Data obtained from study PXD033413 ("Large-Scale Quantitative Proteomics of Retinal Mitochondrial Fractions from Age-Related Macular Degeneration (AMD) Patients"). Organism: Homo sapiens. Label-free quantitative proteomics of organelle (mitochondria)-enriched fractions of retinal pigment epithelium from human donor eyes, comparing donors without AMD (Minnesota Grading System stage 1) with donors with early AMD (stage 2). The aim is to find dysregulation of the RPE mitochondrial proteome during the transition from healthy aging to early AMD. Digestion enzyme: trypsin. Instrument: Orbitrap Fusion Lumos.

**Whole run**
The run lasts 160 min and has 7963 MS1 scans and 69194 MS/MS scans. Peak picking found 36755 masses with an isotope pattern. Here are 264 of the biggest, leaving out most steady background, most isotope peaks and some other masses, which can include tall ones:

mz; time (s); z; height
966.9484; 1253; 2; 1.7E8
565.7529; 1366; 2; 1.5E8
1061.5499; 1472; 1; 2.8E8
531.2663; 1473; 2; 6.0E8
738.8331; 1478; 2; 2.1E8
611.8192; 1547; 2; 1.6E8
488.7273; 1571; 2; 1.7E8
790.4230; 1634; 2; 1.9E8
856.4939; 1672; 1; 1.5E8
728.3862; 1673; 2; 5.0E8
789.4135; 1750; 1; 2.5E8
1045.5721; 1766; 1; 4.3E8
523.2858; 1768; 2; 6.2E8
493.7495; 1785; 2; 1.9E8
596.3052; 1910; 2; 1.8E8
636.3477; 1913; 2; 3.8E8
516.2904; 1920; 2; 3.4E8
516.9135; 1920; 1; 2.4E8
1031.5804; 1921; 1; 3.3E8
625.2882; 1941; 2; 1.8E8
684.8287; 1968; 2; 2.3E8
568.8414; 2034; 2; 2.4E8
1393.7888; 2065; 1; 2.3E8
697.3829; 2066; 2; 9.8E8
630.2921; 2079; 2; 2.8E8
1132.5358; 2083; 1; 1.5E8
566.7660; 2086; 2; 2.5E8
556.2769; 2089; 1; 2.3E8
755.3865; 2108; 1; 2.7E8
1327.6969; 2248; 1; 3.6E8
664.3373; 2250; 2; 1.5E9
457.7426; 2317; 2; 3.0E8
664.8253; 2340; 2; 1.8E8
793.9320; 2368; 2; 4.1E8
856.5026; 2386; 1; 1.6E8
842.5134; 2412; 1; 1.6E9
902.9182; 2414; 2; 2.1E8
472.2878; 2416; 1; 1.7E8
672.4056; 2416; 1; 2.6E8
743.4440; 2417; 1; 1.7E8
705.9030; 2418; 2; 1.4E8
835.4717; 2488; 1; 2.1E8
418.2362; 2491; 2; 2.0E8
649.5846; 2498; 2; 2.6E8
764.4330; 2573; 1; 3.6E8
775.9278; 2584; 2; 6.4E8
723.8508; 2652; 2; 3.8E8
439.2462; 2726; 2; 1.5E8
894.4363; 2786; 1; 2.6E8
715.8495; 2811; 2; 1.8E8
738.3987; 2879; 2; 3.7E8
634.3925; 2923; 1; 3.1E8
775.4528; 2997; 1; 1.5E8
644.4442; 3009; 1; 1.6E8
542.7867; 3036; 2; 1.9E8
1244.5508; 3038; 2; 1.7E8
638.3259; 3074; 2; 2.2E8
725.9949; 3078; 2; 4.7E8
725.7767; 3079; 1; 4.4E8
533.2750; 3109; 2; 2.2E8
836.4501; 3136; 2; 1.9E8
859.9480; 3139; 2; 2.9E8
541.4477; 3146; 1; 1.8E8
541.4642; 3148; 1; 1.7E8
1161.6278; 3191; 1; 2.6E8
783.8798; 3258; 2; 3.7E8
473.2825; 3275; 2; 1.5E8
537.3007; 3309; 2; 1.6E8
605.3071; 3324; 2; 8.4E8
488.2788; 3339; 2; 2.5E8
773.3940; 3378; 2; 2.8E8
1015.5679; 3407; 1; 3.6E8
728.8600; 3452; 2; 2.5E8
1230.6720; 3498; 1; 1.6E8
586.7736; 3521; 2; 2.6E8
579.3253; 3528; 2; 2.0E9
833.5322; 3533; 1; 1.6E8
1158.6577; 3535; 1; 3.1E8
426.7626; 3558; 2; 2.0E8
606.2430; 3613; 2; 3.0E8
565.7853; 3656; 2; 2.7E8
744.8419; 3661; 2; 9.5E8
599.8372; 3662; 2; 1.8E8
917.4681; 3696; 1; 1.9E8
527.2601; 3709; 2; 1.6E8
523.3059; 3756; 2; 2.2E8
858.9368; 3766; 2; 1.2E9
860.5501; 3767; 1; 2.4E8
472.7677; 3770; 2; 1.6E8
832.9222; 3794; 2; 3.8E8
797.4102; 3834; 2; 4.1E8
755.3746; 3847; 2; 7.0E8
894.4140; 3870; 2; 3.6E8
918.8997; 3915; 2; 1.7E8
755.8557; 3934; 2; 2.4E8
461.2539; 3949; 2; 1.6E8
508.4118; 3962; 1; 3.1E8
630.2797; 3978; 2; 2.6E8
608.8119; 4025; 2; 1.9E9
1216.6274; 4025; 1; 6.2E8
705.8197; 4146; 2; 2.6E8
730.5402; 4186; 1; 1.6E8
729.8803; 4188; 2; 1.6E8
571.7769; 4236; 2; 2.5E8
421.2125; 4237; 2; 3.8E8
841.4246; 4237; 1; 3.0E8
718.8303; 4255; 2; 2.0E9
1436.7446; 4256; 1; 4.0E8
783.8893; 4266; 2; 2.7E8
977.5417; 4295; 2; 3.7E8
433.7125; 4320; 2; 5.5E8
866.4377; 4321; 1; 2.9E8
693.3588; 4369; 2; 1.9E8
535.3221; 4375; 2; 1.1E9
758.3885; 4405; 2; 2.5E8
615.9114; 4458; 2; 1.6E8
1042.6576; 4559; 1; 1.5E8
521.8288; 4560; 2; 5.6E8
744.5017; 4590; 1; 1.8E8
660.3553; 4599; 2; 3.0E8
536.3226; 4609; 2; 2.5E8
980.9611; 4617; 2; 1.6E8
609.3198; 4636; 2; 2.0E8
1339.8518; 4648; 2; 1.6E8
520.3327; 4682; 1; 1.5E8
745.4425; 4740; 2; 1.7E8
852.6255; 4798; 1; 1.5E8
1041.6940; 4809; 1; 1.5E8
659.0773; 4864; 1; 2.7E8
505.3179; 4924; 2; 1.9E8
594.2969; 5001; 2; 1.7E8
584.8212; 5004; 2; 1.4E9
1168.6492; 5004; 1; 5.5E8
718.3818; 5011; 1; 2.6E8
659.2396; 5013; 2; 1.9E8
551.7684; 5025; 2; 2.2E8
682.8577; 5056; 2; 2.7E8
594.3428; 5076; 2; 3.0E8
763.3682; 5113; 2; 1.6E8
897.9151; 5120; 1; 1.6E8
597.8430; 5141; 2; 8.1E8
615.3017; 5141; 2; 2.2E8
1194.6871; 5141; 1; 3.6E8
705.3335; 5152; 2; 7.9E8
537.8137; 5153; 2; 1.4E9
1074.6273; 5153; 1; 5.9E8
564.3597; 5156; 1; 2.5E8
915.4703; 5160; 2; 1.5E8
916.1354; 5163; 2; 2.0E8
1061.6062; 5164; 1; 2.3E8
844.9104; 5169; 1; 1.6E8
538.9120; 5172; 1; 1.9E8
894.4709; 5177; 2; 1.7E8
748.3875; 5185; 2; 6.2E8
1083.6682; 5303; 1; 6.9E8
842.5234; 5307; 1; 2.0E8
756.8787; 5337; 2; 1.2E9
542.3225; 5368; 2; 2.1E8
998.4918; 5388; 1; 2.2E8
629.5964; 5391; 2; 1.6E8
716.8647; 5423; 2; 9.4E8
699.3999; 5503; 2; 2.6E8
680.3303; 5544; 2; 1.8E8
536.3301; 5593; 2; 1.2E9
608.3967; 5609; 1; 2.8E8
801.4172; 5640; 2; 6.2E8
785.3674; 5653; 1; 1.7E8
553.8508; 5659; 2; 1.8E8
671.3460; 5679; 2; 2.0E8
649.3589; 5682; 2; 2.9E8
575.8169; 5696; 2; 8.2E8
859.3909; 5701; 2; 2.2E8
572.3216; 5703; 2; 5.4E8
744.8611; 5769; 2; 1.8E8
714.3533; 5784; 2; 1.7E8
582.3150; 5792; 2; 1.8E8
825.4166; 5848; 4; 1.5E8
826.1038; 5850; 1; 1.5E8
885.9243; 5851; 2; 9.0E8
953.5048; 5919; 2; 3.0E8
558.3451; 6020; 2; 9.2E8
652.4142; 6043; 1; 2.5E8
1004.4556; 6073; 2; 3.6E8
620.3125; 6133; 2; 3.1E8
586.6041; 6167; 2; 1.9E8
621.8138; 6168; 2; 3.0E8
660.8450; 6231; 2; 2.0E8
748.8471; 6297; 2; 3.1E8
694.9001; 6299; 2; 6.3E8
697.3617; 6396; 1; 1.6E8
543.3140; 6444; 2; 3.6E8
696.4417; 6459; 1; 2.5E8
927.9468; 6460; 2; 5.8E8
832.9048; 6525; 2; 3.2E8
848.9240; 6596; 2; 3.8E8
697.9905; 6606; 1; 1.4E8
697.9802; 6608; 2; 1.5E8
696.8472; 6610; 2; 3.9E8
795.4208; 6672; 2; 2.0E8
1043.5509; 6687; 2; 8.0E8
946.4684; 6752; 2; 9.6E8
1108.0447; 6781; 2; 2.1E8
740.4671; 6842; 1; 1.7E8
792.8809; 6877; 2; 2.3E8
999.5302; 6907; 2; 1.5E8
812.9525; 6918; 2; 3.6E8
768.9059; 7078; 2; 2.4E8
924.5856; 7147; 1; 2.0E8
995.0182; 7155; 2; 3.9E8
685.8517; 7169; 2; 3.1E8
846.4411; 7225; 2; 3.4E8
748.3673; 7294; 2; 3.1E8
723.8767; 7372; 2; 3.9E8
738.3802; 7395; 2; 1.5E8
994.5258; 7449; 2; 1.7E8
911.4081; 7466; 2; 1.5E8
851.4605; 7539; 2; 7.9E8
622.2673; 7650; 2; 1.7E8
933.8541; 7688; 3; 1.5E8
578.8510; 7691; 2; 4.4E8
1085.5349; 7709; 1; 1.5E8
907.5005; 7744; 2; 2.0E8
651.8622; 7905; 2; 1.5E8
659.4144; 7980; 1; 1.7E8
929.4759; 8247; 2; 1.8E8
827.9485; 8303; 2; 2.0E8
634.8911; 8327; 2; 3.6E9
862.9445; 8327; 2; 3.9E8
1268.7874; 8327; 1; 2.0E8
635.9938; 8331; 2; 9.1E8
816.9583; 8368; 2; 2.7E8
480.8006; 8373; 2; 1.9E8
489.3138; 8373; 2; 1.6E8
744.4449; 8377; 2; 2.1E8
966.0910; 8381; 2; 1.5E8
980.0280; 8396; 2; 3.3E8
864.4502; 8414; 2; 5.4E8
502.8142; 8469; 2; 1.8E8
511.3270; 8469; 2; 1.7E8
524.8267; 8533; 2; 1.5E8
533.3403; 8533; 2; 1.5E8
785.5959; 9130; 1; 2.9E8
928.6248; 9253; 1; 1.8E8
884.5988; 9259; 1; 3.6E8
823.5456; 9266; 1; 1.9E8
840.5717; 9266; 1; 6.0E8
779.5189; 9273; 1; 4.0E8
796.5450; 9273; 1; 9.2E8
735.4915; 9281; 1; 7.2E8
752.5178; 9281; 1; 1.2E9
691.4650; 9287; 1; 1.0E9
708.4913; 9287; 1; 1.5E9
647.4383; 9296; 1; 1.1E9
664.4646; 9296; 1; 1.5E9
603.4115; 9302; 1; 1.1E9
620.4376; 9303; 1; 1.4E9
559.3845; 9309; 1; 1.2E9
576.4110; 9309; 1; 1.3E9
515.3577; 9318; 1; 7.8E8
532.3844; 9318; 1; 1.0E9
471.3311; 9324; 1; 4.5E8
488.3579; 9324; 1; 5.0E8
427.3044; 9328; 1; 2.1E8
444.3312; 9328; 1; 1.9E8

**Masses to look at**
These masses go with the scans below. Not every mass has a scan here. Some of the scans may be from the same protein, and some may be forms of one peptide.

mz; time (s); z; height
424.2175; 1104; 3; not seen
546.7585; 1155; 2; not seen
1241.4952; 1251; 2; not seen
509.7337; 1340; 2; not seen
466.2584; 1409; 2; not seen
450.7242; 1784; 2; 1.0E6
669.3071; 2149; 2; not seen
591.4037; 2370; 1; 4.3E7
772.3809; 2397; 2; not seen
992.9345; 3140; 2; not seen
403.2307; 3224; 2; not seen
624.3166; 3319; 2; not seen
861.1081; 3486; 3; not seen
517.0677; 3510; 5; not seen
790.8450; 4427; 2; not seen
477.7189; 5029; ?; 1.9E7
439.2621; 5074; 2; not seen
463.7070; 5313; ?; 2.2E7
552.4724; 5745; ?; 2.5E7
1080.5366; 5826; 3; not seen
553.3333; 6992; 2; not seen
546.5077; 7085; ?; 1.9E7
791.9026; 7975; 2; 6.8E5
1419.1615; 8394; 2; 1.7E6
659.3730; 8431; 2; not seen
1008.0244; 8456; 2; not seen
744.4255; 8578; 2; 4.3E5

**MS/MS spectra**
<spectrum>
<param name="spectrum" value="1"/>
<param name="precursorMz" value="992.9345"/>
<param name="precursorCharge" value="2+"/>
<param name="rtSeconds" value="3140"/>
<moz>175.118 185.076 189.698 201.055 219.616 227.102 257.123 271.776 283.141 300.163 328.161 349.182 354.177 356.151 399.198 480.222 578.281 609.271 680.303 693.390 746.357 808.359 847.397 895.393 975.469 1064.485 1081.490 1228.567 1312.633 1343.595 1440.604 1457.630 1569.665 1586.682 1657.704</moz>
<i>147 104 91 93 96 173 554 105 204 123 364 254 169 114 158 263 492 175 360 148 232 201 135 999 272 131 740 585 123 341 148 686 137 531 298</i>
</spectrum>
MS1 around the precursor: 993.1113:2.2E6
Fragment annotation: y1 175.118, y3 349.182, y4 480.222, y5 609.271, y6 680.303, y7 808.359, y8 895.393, y10 1081.490, y11 1228.567, y12 1343.595, y13 1457.630, y14 1586.682, y15 1657.704, b3 257.123, b4 328.161, b5 399.198, y13-NH3 1440.604
Peptide call: AANAAENDFSVSQAEMSSR
Estimated confidence: high

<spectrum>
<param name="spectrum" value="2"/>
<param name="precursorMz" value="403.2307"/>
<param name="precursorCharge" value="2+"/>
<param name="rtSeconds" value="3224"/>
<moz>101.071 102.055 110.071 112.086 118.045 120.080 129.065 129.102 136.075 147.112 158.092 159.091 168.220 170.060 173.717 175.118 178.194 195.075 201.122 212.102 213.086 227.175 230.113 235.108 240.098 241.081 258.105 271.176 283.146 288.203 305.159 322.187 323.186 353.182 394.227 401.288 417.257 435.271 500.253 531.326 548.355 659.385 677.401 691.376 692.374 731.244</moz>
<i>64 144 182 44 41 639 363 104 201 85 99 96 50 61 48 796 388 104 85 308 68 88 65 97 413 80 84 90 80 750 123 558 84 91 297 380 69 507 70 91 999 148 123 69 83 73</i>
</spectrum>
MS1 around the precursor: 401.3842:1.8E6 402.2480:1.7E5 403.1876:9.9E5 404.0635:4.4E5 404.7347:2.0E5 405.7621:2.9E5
Fragment annotation: y1 175.118, y2 288.203, y3 401.288, y4 548.355, y5 677.401, b2 129.065, b3 258.105, y1-NH3 158.092, y2-NH3 271.176, y4-NH3 531.326, y5-H2O 659.385, b3-H2O 240.098, b5-H2O 500.253, a2 101.071, a3 230.113, p-H2O 2+ 394.227, internal LL 227.175, Imm-E 102.055, Imm-R-NH3 112.086, Imm-F 120.080
Peptide call: GAEFLLR
Estimated confidence: high

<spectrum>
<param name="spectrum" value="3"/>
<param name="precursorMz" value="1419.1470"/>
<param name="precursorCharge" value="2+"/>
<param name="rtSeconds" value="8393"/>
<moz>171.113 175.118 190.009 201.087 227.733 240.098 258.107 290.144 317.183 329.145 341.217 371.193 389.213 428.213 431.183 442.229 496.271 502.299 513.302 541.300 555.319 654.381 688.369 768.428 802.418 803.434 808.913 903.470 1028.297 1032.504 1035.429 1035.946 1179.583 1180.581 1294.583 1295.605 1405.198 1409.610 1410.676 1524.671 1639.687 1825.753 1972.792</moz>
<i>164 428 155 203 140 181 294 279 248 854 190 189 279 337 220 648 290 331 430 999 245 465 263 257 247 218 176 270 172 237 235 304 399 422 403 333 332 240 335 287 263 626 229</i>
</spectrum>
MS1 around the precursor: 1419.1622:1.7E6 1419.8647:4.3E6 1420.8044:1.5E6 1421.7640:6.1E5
Fragment annotation: y1 175.118, y2 290.144, y3 389.213, y4 502.299, y5 688.369, y6 802.418, y7 903.470, y8 1032.504, y9 1179.583, y10 1294.583, y11 1409.610, y12 1524.671, y13 1639.687, y15 1825.753, y16 1972.792, y17 2+ 1035.429, b2 171.113, b4 428.213, b5 541.300, b6 654.381, b7 768.428, b11-H2O 1180.581, b12-H2O 1295.605, b13-H2O 1410.676, a5 513.302, internal AE 201.087, internal EQ-H2O 240.098, internal EQ 258.107, internal AEQ 329.145, internal LIN 341.217, internal EQL 371.193, internal AEQL 442.229
Peptide call: VAEQLINPFGEDDDDFETNWIVDR
Estimated confidence: high

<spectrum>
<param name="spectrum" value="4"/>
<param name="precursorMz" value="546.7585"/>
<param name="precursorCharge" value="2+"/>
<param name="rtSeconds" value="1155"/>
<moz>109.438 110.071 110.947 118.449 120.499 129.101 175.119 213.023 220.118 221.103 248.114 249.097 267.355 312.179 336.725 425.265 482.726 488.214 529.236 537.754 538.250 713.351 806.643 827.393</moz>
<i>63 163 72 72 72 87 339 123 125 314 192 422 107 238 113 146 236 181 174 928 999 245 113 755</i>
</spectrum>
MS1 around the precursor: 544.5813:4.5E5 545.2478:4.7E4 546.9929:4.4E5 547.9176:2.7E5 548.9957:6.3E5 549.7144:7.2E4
Fragment annotation: y1 175.119, y2 312.179, y3 425.265, y5 713.351, y6 827.393, y7 2+ 482.726, b2-H2O 248.114, b2-NH3 249.097, p-H2O 2+ 537.754, p-NH3 2+ 538.250, Imm-H 110.071
Peptide call: QHNC[Carbamidomethyl]QLHR
Estimated confidence: high

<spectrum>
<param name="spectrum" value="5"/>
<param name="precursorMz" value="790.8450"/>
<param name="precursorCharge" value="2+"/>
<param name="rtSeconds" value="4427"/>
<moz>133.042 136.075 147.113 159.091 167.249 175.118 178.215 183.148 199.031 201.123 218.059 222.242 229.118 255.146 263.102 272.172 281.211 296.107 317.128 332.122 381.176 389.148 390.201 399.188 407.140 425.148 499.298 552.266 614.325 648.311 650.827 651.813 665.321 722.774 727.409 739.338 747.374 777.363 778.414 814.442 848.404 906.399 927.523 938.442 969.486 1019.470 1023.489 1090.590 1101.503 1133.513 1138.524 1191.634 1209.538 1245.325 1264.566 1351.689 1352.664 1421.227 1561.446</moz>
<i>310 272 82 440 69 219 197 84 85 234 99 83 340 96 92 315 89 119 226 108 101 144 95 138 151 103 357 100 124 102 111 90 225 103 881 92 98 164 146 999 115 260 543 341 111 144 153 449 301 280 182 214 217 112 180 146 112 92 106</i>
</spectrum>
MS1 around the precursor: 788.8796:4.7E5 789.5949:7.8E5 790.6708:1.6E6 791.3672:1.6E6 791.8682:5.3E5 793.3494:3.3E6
Fragment annotation: y1 147.113, y3 390.201, y5 665.321, y6 778.414, y7 938.442, y8 1101.503, y9 1264.566, b3 317.128, Imm-C(cam) 133.042, Imm-Y 136.075
Peptide call: VGC[Carbamidomethyl]YYC[Carbamidomethyl]LFQNEK
Estimated confidence: high
Likely co-fragmented peptide: VEC[Carbamidomethyl]TYISIDQVPR (2+, m/z 790.39): y1 175.118, b2 229.118, y2 272.172, b3 389.148, y4 499.298, y5 614.325, y6 727.409, y7 814.442, y8 927.523, y9 1090.590, y10 1191.634, b10 1209.538

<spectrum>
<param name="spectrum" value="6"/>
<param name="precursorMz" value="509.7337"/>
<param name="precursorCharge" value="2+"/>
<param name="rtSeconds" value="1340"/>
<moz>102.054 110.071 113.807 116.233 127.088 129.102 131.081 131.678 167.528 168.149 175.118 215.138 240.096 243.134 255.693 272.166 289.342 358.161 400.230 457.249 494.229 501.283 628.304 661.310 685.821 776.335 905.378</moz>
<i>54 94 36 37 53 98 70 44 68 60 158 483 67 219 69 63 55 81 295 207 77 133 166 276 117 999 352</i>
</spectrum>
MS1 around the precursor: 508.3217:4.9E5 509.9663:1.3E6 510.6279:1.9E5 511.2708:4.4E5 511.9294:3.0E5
Fragment annotation: y1 175.118, y3 400.230, y4 501.283, y5 661.310, y6 776.335, y7 905.378, b2 243.134, b3 358.161, a2 215.138, Imm-E 102.054
Peptide call: LEDC[Carbamidomethyl]TPQR
Estimated confidence: high

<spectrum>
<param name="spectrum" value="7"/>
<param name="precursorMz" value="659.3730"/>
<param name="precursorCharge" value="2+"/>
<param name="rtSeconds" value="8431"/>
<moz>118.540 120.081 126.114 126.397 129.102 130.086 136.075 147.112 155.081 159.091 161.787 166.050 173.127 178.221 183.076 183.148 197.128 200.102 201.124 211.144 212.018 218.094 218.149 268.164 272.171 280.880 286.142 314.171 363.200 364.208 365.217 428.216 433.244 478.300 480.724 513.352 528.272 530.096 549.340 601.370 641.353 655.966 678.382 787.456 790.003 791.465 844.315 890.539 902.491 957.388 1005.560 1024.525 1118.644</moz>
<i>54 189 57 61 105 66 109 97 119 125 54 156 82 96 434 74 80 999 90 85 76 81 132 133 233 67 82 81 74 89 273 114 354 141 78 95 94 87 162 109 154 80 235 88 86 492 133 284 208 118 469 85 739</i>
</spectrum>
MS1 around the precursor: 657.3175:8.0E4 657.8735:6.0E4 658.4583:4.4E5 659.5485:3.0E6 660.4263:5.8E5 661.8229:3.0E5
Fragment annotation: y1 147.112, y2 218.149, y3 365.217, y4 478.300, y5 549.340, y6 678.382, y7 791.465, y8 890.539, y9 1005.560, y10 1118.644, b2 200.102, b4 428.216, y1-H2O 129.102, y1-NH3 130.086, y2-NH3 201.124, b2-NH3 183.076, internal LEA 314.171, Imm-F 120.081
Peptide call: AQLDVLEALFAK
Estimated confidence: high

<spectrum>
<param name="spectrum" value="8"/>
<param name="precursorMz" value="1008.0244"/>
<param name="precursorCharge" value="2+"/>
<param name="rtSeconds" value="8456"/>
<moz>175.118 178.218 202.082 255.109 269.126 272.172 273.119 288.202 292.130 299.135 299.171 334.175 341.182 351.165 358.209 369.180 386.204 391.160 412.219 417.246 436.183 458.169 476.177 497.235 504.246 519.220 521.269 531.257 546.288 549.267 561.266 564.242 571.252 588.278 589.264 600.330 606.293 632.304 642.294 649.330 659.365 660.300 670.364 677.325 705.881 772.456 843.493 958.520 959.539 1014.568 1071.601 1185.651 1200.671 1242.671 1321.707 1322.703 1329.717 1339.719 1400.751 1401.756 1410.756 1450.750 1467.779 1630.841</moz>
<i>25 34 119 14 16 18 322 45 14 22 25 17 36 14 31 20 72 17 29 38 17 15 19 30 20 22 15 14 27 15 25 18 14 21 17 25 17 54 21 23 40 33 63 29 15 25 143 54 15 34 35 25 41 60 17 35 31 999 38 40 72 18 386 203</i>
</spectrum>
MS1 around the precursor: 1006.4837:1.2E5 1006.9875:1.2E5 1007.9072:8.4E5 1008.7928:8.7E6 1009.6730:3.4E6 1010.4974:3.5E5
Fragment annotation: y1 175.118, y2 272.172, y5 600.330, y9 1014.568, y11 1200.671, y12 1329.717, y13 1400.751, y13 iso1 1401.756
Peptide call: ELDSGLAESVSTLIWAAPR
Estimated confidence: fairly high

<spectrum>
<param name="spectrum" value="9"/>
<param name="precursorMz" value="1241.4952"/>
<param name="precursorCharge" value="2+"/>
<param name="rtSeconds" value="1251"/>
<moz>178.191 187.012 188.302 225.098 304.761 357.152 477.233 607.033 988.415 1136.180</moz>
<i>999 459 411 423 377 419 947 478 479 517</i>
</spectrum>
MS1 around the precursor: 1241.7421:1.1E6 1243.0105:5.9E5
Fragment annotation: y5 477.233, b9 988.415
Peptide call: KAEQGSEEEGEGEEEEEEGGESK
Estimated confidence: low

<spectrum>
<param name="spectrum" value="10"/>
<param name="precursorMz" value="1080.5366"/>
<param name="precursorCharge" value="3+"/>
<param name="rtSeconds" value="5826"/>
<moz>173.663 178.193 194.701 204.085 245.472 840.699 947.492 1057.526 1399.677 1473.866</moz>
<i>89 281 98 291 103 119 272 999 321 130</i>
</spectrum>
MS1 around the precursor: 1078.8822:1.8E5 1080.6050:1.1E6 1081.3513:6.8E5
Fragment annotation: y9 1057.526, y13 1399.677
Peptide call: IDNTVEITPTSNGQVGTLGDAVPTEQLQGER
Estimated confidence: low

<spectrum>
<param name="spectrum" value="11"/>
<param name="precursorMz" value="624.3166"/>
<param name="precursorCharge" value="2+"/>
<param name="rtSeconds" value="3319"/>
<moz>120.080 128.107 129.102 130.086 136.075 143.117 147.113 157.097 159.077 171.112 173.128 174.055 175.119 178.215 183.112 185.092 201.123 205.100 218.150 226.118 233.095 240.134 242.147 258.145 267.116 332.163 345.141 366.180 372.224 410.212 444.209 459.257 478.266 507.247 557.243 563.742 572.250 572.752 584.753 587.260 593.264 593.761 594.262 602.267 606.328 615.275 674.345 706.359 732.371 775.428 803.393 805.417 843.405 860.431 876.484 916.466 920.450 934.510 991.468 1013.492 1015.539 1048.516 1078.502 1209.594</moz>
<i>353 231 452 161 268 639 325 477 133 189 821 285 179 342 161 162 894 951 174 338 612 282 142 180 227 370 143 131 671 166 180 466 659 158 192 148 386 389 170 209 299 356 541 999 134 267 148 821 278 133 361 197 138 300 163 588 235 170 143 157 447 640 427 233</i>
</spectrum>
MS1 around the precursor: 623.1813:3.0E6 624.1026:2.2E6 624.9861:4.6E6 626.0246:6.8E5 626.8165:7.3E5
Fragment annotation: y1 147.113, y6 674.345, y7 803.393, y8 916.466, y9 1015.539, b2 233.095, b3 332.163, y1-H2O 129.102, y1-NH3 130.086, a2 205.100
Peptide call: TMVIENLEGNK
Estimated confidence: high
Likely co-fragmented peptide: VTGADVPMPYAK (2+, m/z 624.82): b2 201.123, y2 218.150, b3 258.145, b5 444.209, y4 478.266, y6 706.359, y8 920.450, y10 1048.516

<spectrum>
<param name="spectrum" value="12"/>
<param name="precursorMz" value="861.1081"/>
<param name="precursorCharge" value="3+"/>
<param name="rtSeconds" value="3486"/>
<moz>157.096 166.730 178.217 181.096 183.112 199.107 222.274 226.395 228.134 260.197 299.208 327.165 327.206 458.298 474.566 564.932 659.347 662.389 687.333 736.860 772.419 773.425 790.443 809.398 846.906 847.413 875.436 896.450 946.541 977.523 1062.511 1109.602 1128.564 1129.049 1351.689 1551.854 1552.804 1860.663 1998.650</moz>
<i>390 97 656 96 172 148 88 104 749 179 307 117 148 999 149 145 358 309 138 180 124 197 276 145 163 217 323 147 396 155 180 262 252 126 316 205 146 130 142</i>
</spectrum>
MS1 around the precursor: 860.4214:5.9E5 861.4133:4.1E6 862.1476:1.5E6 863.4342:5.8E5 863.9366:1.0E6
Fragment annotation: y2 260.197, y4 458.298, y6 662.389, y7 790.443, y9 946.541, y10 1109.602, y13 1351.689, y18 2+ 977.523, b2 157.096, b3 228.134, b4 327.206, b15 2+ 736.860, b17 2+ 846.906, b18 2+ 896.450, b21 2+ 1062.511, y7-NH3 773.425, b9-H2O 875.436, b16-H2O 2+ 809.398, a4 299.208, internal PT-H2O 181.096, internal PT 199.107, b17 2+ iso1 847.413
Peptide call: VGAVDADKHHSLGGQYGVQGFPTIK
Estimated confidence: high

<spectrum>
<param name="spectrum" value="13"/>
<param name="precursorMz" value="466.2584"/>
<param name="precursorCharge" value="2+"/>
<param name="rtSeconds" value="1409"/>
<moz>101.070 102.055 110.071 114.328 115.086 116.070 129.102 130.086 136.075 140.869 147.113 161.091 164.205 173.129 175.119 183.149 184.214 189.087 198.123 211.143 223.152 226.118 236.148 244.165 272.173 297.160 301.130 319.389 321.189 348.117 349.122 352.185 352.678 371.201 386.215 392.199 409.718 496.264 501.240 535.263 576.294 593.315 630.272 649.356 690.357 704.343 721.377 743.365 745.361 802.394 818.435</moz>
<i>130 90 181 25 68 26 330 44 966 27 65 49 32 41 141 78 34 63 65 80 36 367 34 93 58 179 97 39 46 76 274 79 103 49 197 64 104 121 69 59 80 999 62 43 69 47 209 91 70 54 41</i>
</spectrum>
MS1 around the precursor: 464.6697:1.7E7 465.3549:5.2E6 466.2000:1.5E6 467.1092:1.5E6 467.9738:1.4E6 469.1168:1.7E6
Fragment annotation: y1 175.119, y4 496.264, y5 593.315, y5 2+ 297.160, y6 721.377, y7 818.435, y7 2+ 409.718, b2 211.143, y5-NH3 576.294, y6-NH3 704.343, y6-H2O 2+ 352.185, y6-NH3 2+ 352.678, b3-H2O 321.189, a2 183.149, Imm-Q 101.070, Imm-H 110.071
Peptide call: LPQPPSHR
Estimated confidence: high

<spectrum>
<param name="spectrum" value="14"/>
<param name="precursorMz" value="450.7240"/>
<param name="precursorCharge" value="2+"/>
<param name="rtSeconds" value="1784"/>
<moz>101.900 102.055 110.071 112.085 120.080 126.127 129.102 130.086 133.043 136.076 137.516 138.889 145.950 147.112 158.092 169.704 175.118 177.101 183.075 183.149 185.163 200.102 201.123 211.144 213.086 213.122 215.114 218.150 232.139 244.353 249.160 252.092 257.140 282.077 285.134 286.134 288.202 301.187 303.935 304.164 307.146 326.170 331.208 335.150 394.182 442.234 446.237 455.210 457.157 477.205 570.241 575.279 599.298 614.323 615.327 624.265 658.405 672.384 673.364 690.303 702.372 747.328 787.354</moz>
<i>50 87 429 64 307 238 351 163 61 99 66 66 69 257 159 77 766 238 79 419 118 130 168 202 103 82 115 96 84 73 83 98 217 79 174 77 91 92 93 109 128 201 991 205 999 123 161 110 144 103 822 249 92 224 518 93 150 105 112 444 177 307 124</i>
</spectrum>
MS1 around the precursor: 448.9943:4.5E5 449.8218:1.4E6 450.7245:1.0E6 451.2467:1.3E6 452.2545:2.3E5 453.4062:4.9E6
Fragment annotation: y1 175.118, y2 232.139, y3 331.208, y4 446.237, y5 575.279, b3 326.170, b4 455.210, b5 570.241, y1-NH3 158.092, y2-NH3 215.114, Imm-E 102.055, Imm-R-NH3 112.085
Peptide call: PVEEDVGR
Estimated confidence: high

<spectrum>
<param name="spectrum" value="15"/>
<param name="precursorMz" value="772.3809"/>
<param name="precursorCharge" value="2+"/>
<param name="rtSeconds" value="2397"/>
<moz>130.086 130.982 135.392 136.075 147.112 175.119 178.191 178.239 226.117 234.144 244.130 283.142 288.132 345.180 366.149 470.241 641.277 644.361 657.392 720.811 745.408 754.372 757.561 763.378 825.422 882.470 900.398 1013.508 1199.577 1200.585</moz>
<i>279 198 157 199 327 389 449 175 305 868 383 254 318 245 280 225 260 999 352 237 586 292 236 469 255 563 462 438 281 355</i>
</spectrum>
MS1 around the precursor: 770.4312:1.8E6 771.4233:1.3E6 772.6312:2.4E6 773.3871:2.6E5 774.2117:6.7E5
Fragment annotation: y1 147.112, y2 234.144, y6 644.361, y7 745.408, y8 882.470, y9 1013.508, y10 1199.577, b2 244.130, b3 345.180, b7 900.398, y1-NH3 130.086, b2-H2O 226.117, p-H2O 2+ 763.378, internal TW 288.132, y10 iso1 1200.585
Peptide call: DKTWMHTPEALSK
Estimated confidence: high

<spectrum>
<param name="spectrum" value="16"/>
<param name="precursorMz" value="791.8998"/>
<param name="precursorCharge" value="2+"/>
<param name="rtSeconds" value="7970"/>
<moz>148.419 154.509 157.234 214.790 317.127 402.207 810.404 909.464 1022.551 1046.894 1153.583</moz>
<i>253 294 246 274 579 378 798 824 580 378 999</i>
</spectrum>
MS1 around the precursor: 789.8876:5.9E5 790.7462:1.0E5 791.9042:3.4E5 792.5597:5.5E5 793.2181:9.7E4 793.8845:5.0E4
Fragment annotation: y7 810.404, y8 909.464, y9 1022.551, y10 1153.583, b4 317.127
Peptide call: GAMGIMLVYDITNGK
Estimated confidence: fairly high

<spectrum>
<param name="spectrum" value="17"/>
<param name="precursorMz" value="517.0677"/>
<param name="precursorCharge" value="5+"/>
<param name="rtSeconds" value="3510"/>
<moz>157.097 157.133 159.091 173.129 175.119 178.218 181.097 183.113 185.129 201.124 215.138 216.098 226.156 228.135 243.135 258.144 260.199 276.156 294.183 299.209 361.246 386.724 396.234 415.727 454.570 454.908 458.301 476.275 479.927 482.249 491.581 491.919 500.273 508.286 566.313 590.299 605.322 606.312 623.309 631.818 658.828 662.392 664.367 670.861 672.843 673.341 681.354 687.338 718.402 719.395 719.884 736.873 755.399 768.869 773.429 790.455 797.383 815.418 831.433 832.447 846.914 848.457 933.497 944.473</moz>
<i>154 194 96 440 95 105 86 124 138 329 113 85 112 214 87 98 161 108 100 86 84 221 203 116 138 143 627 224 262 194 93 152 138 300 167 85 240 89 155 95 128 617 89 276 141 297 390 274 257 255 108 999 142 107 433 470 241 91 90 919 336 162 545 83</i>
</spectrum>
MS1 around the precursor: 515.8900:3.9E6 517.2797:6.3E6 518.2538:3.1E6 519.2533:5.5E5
Same neutral mass as scan 12, at another charge and at about the same time. Recurring here: scan 12's b2, b3, b15 2+, b17 2+, y2, y4, y6 and y7.
Fragment annotation: y2 260.199, y3 361.246, y4 458.301, y6 662.392, y7 790.455, b2 157.097, b3 228.135, b14 2+ 672.843, b15 2+ 736.873, b15 3+ 491.581, b17 2+ 846.914, y5-H2O 2+ 294.183, y7-NH3 773.429, y7-H2O 2+ 386.724, internal SLG 258.144, b15 3+ iso1 491.919
Peptide call: VGAVDADKHHSLGGQYGVQGFPTIK
Estimated confidence: fairly high

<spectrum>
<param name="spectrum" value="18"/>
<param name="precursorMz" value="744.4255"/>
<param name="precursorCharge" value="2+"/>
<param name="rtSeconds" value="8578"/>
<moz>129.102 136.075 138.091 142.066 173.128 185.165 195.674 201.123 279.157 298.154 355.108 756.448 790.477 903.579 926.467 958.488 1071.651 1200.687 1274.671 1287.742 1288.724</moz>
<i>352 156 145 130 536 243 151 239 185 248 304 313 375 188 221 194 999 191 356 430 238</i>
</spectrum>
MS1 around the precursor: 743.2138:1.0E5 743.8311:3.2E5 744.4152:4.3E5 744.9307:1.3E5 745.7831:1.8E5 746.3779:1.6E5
Fragment annotation: y6 790.477, y7 903.579, y9 1071.651, y10 1200.687, y11 1287.742, b2 201.123, a2 173.128
Peptide call: SISEPALLEIFLR
Estimated confidence: fairly high

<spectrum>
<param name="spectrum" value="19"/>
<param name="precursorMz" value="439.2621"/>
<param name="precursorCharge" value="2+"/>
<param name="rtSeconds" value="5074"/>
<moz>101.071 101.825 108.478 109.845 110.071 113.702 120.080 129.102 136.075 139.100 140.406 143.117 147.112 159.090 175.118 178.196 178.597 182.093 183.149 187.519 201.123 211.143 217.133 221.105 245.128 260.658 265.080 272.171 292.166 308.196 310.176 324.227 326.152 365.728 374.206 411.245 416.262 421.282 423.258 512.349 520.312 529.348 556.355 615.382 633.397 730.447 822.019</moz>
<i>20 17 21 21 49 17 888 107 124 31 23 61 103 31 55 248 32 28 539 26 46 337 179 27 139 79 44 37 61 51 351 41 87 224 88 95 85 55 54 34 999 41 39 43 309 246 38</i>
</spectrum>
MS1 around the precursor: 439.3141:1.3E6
Fragment annotation: y1 147.112, y2 310.176, y3 423.258, y4 520.312, y4 2+ 260.658, y5 633.397, y6 730.447, y6 2+ 365.728, b2 245.128, y1-H2O 129.102, y2-H2O 292.166, a2 217.133, internal PL-CO 183.149, internal PL 211.143, internal PLP 308.196, internal LPI 324.227, internal PIY 374.206, internal PLPI 421.282, Imm-F 120.080, Imm-Y 136.075
Peptide call: FPLPIYK
Estimated confidence: high

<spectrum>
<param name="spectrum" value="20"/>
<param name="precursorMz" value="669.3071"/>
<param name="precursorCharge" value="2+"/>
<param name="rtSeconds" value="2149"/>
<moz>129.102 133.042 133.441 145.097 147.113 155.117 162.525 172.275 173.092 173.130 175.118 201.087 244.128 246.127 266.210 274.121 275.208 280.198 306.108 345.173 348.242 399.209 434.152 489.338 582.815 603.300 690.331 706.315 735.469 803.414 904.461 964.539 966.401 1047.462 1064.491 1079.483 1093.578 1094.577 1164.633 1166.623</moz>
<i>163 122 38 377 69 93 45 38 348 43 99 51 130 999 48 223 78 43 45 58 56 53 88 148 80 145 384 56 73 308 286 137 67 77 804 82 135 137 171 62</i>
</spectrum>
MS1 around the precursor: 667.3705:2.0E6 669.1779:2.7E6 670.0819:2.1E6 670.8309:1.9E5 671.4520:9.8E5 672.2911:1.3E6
Fragment annotation: y1 175.118, y3 399.209, y5 603.300, y6 690.331, y7 803.414, y8 904.461, y9 1064.491, b2 274.121, b3 434.152, y9-NH3 1047.462, a1 133.042, a2 246.127
Peptide call: C[Carbamidomethyl]IC[Carbamidomethyl]TLSGFHSR
Estimated confidence: high

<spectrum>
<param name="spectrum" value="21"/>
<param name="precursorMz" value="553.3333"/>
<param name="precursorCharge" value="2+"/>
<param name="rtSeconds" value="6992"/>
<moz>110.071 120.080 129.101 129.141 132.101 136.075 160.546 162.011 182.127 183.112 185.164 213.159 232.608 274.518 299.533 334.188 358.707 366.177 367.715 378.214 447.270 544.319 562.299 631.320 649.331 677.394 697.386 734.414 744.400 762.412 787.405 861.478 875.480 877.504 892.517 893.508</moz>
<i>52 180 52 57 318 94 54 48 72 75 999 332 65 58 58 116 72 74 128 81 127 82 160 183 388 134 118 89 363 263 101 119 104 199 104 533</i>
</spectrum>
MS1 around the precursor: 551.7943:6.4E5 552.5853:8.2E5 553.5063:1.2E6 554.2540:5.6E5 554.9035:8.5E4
Fragment annotation: y1 132.101, y6 697.386, y8 893.508, b2 213.159, b8 861.478, a2 185.164, internal PVH 334.188, internal HLD 366.177, internal PVHL 447.270, internal PVHLD 562.299, internal PVHLDS 649.331, Imm-H 110.071
Peptide call: LVPVHLDSIL
Estimated confidence: fairly high

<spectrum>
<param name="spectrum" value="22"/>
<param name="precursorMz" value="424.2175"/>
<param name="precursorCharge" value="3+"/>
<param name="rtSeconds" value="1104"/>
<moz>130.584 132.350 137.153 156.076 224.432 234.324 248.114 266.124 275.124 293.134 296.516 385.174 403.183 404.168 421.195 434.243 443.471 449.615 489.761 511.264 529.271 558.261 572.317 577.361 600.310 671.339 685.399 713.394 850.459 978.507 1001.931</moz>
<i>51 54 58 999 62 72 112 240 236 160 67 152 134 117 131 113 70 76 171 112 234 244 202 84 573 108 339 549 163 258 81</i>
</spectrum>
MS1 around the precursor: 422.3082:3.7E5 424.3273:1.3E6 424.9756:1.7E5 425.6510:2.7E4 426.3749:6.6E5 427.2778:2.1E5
Fragment annotation: y1 156.076, y2 293.134, y3 421.195, y4 558.261, y5 671.339, b5 529.271, b6 600.310, b7 713.394, b8 850.459, b9 978.507, b9 2+ 489.761, y2-H2O 275.124, y3-H2O 403.183, y3-NH3 404.168, b5-H2O 511.264, a6 572.317, a7 685.399, internal HQ 266.124
Peptide call: RPSSTALHQHH
Estimated confidence: high

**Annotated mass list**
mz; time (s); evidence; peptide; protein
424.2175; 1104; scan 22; RPSSTALHQHH; LIMD1
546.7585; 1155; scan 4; QHNC[Carbamidomethyl]QLHR; GULP1
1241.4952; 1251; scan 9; KAEQGSEEEGEGEEEEEEGGESK (uncertain); ABCF1, if the peptide is right
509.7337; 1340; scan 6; LEDC[Carbamidomethyl]TPQR; TSPAN6
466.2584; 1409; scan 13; LPQPPSHR; DYNC1H1
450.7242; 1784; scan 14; PVEEDVGR; SLC38A7
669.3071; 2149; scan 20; C[Carbamidomethyl]IC[Carbamidomethyl]TLSGFHSR; CIAO1
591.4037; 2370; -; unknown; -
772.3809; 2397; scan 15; DKTWMHTPEALSK; GULP1
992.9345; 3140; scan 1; AANAAENDFSVSQAEMSSR; ABCF1
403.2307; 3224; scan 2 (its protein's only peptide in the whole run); GAEFLLR; CACNG6 (rests on one peptide)
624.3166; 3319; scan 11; TMVIENLEGNK; PHLPP2
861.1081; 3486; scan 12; VGAVDADKHHSLGGQYGVQGFPTIK; PDIA6
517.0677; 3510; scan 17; VGAVDADKHHSLGGQYGVQGFPTIK; PDIA6
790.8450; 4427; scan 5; VGC[Carbamidomethyl]YYC[Carbamidomethyl]LFQNEK; C17orf75
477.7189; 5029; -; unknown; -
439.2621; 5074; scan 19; FPLPIYK; SLC23A2
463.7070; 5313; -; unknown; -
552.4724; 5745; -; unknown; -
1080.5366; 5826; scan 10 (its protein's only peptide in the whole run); IDNTVEITPTSNGQVGTLGDAVPTEQLQGER (uncertain); SLC22A17, if the peptide is right (rests on one peptide)
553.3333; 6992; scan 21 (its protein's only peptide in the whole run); LVPVHLDSIL; RNASE6 (rests on one peptide)
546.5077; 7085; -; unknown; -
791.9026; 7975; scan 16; GAMGIMLVYDITNGK; RAB10
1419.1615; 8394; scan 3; VAEQLINPFGEDDDDFETNWIVDR; BEST1
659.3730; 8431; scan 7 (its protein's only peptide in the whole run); AQLDVLEALFAK; OTX2 (rests on one peptide)
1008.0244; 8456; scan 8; ELDSGLAESVSTLIWAAPR; IST1
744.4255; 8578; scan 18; SISEPALLEIFLR; FHIP1A

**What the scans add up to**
- Scans 4 and 15: 2 peptides of PTB domain-containing engulfment adapter protein 1 (GULP1, Q9UBP9). These scans cover residues 10-22 and 90-97 of its 304 residues.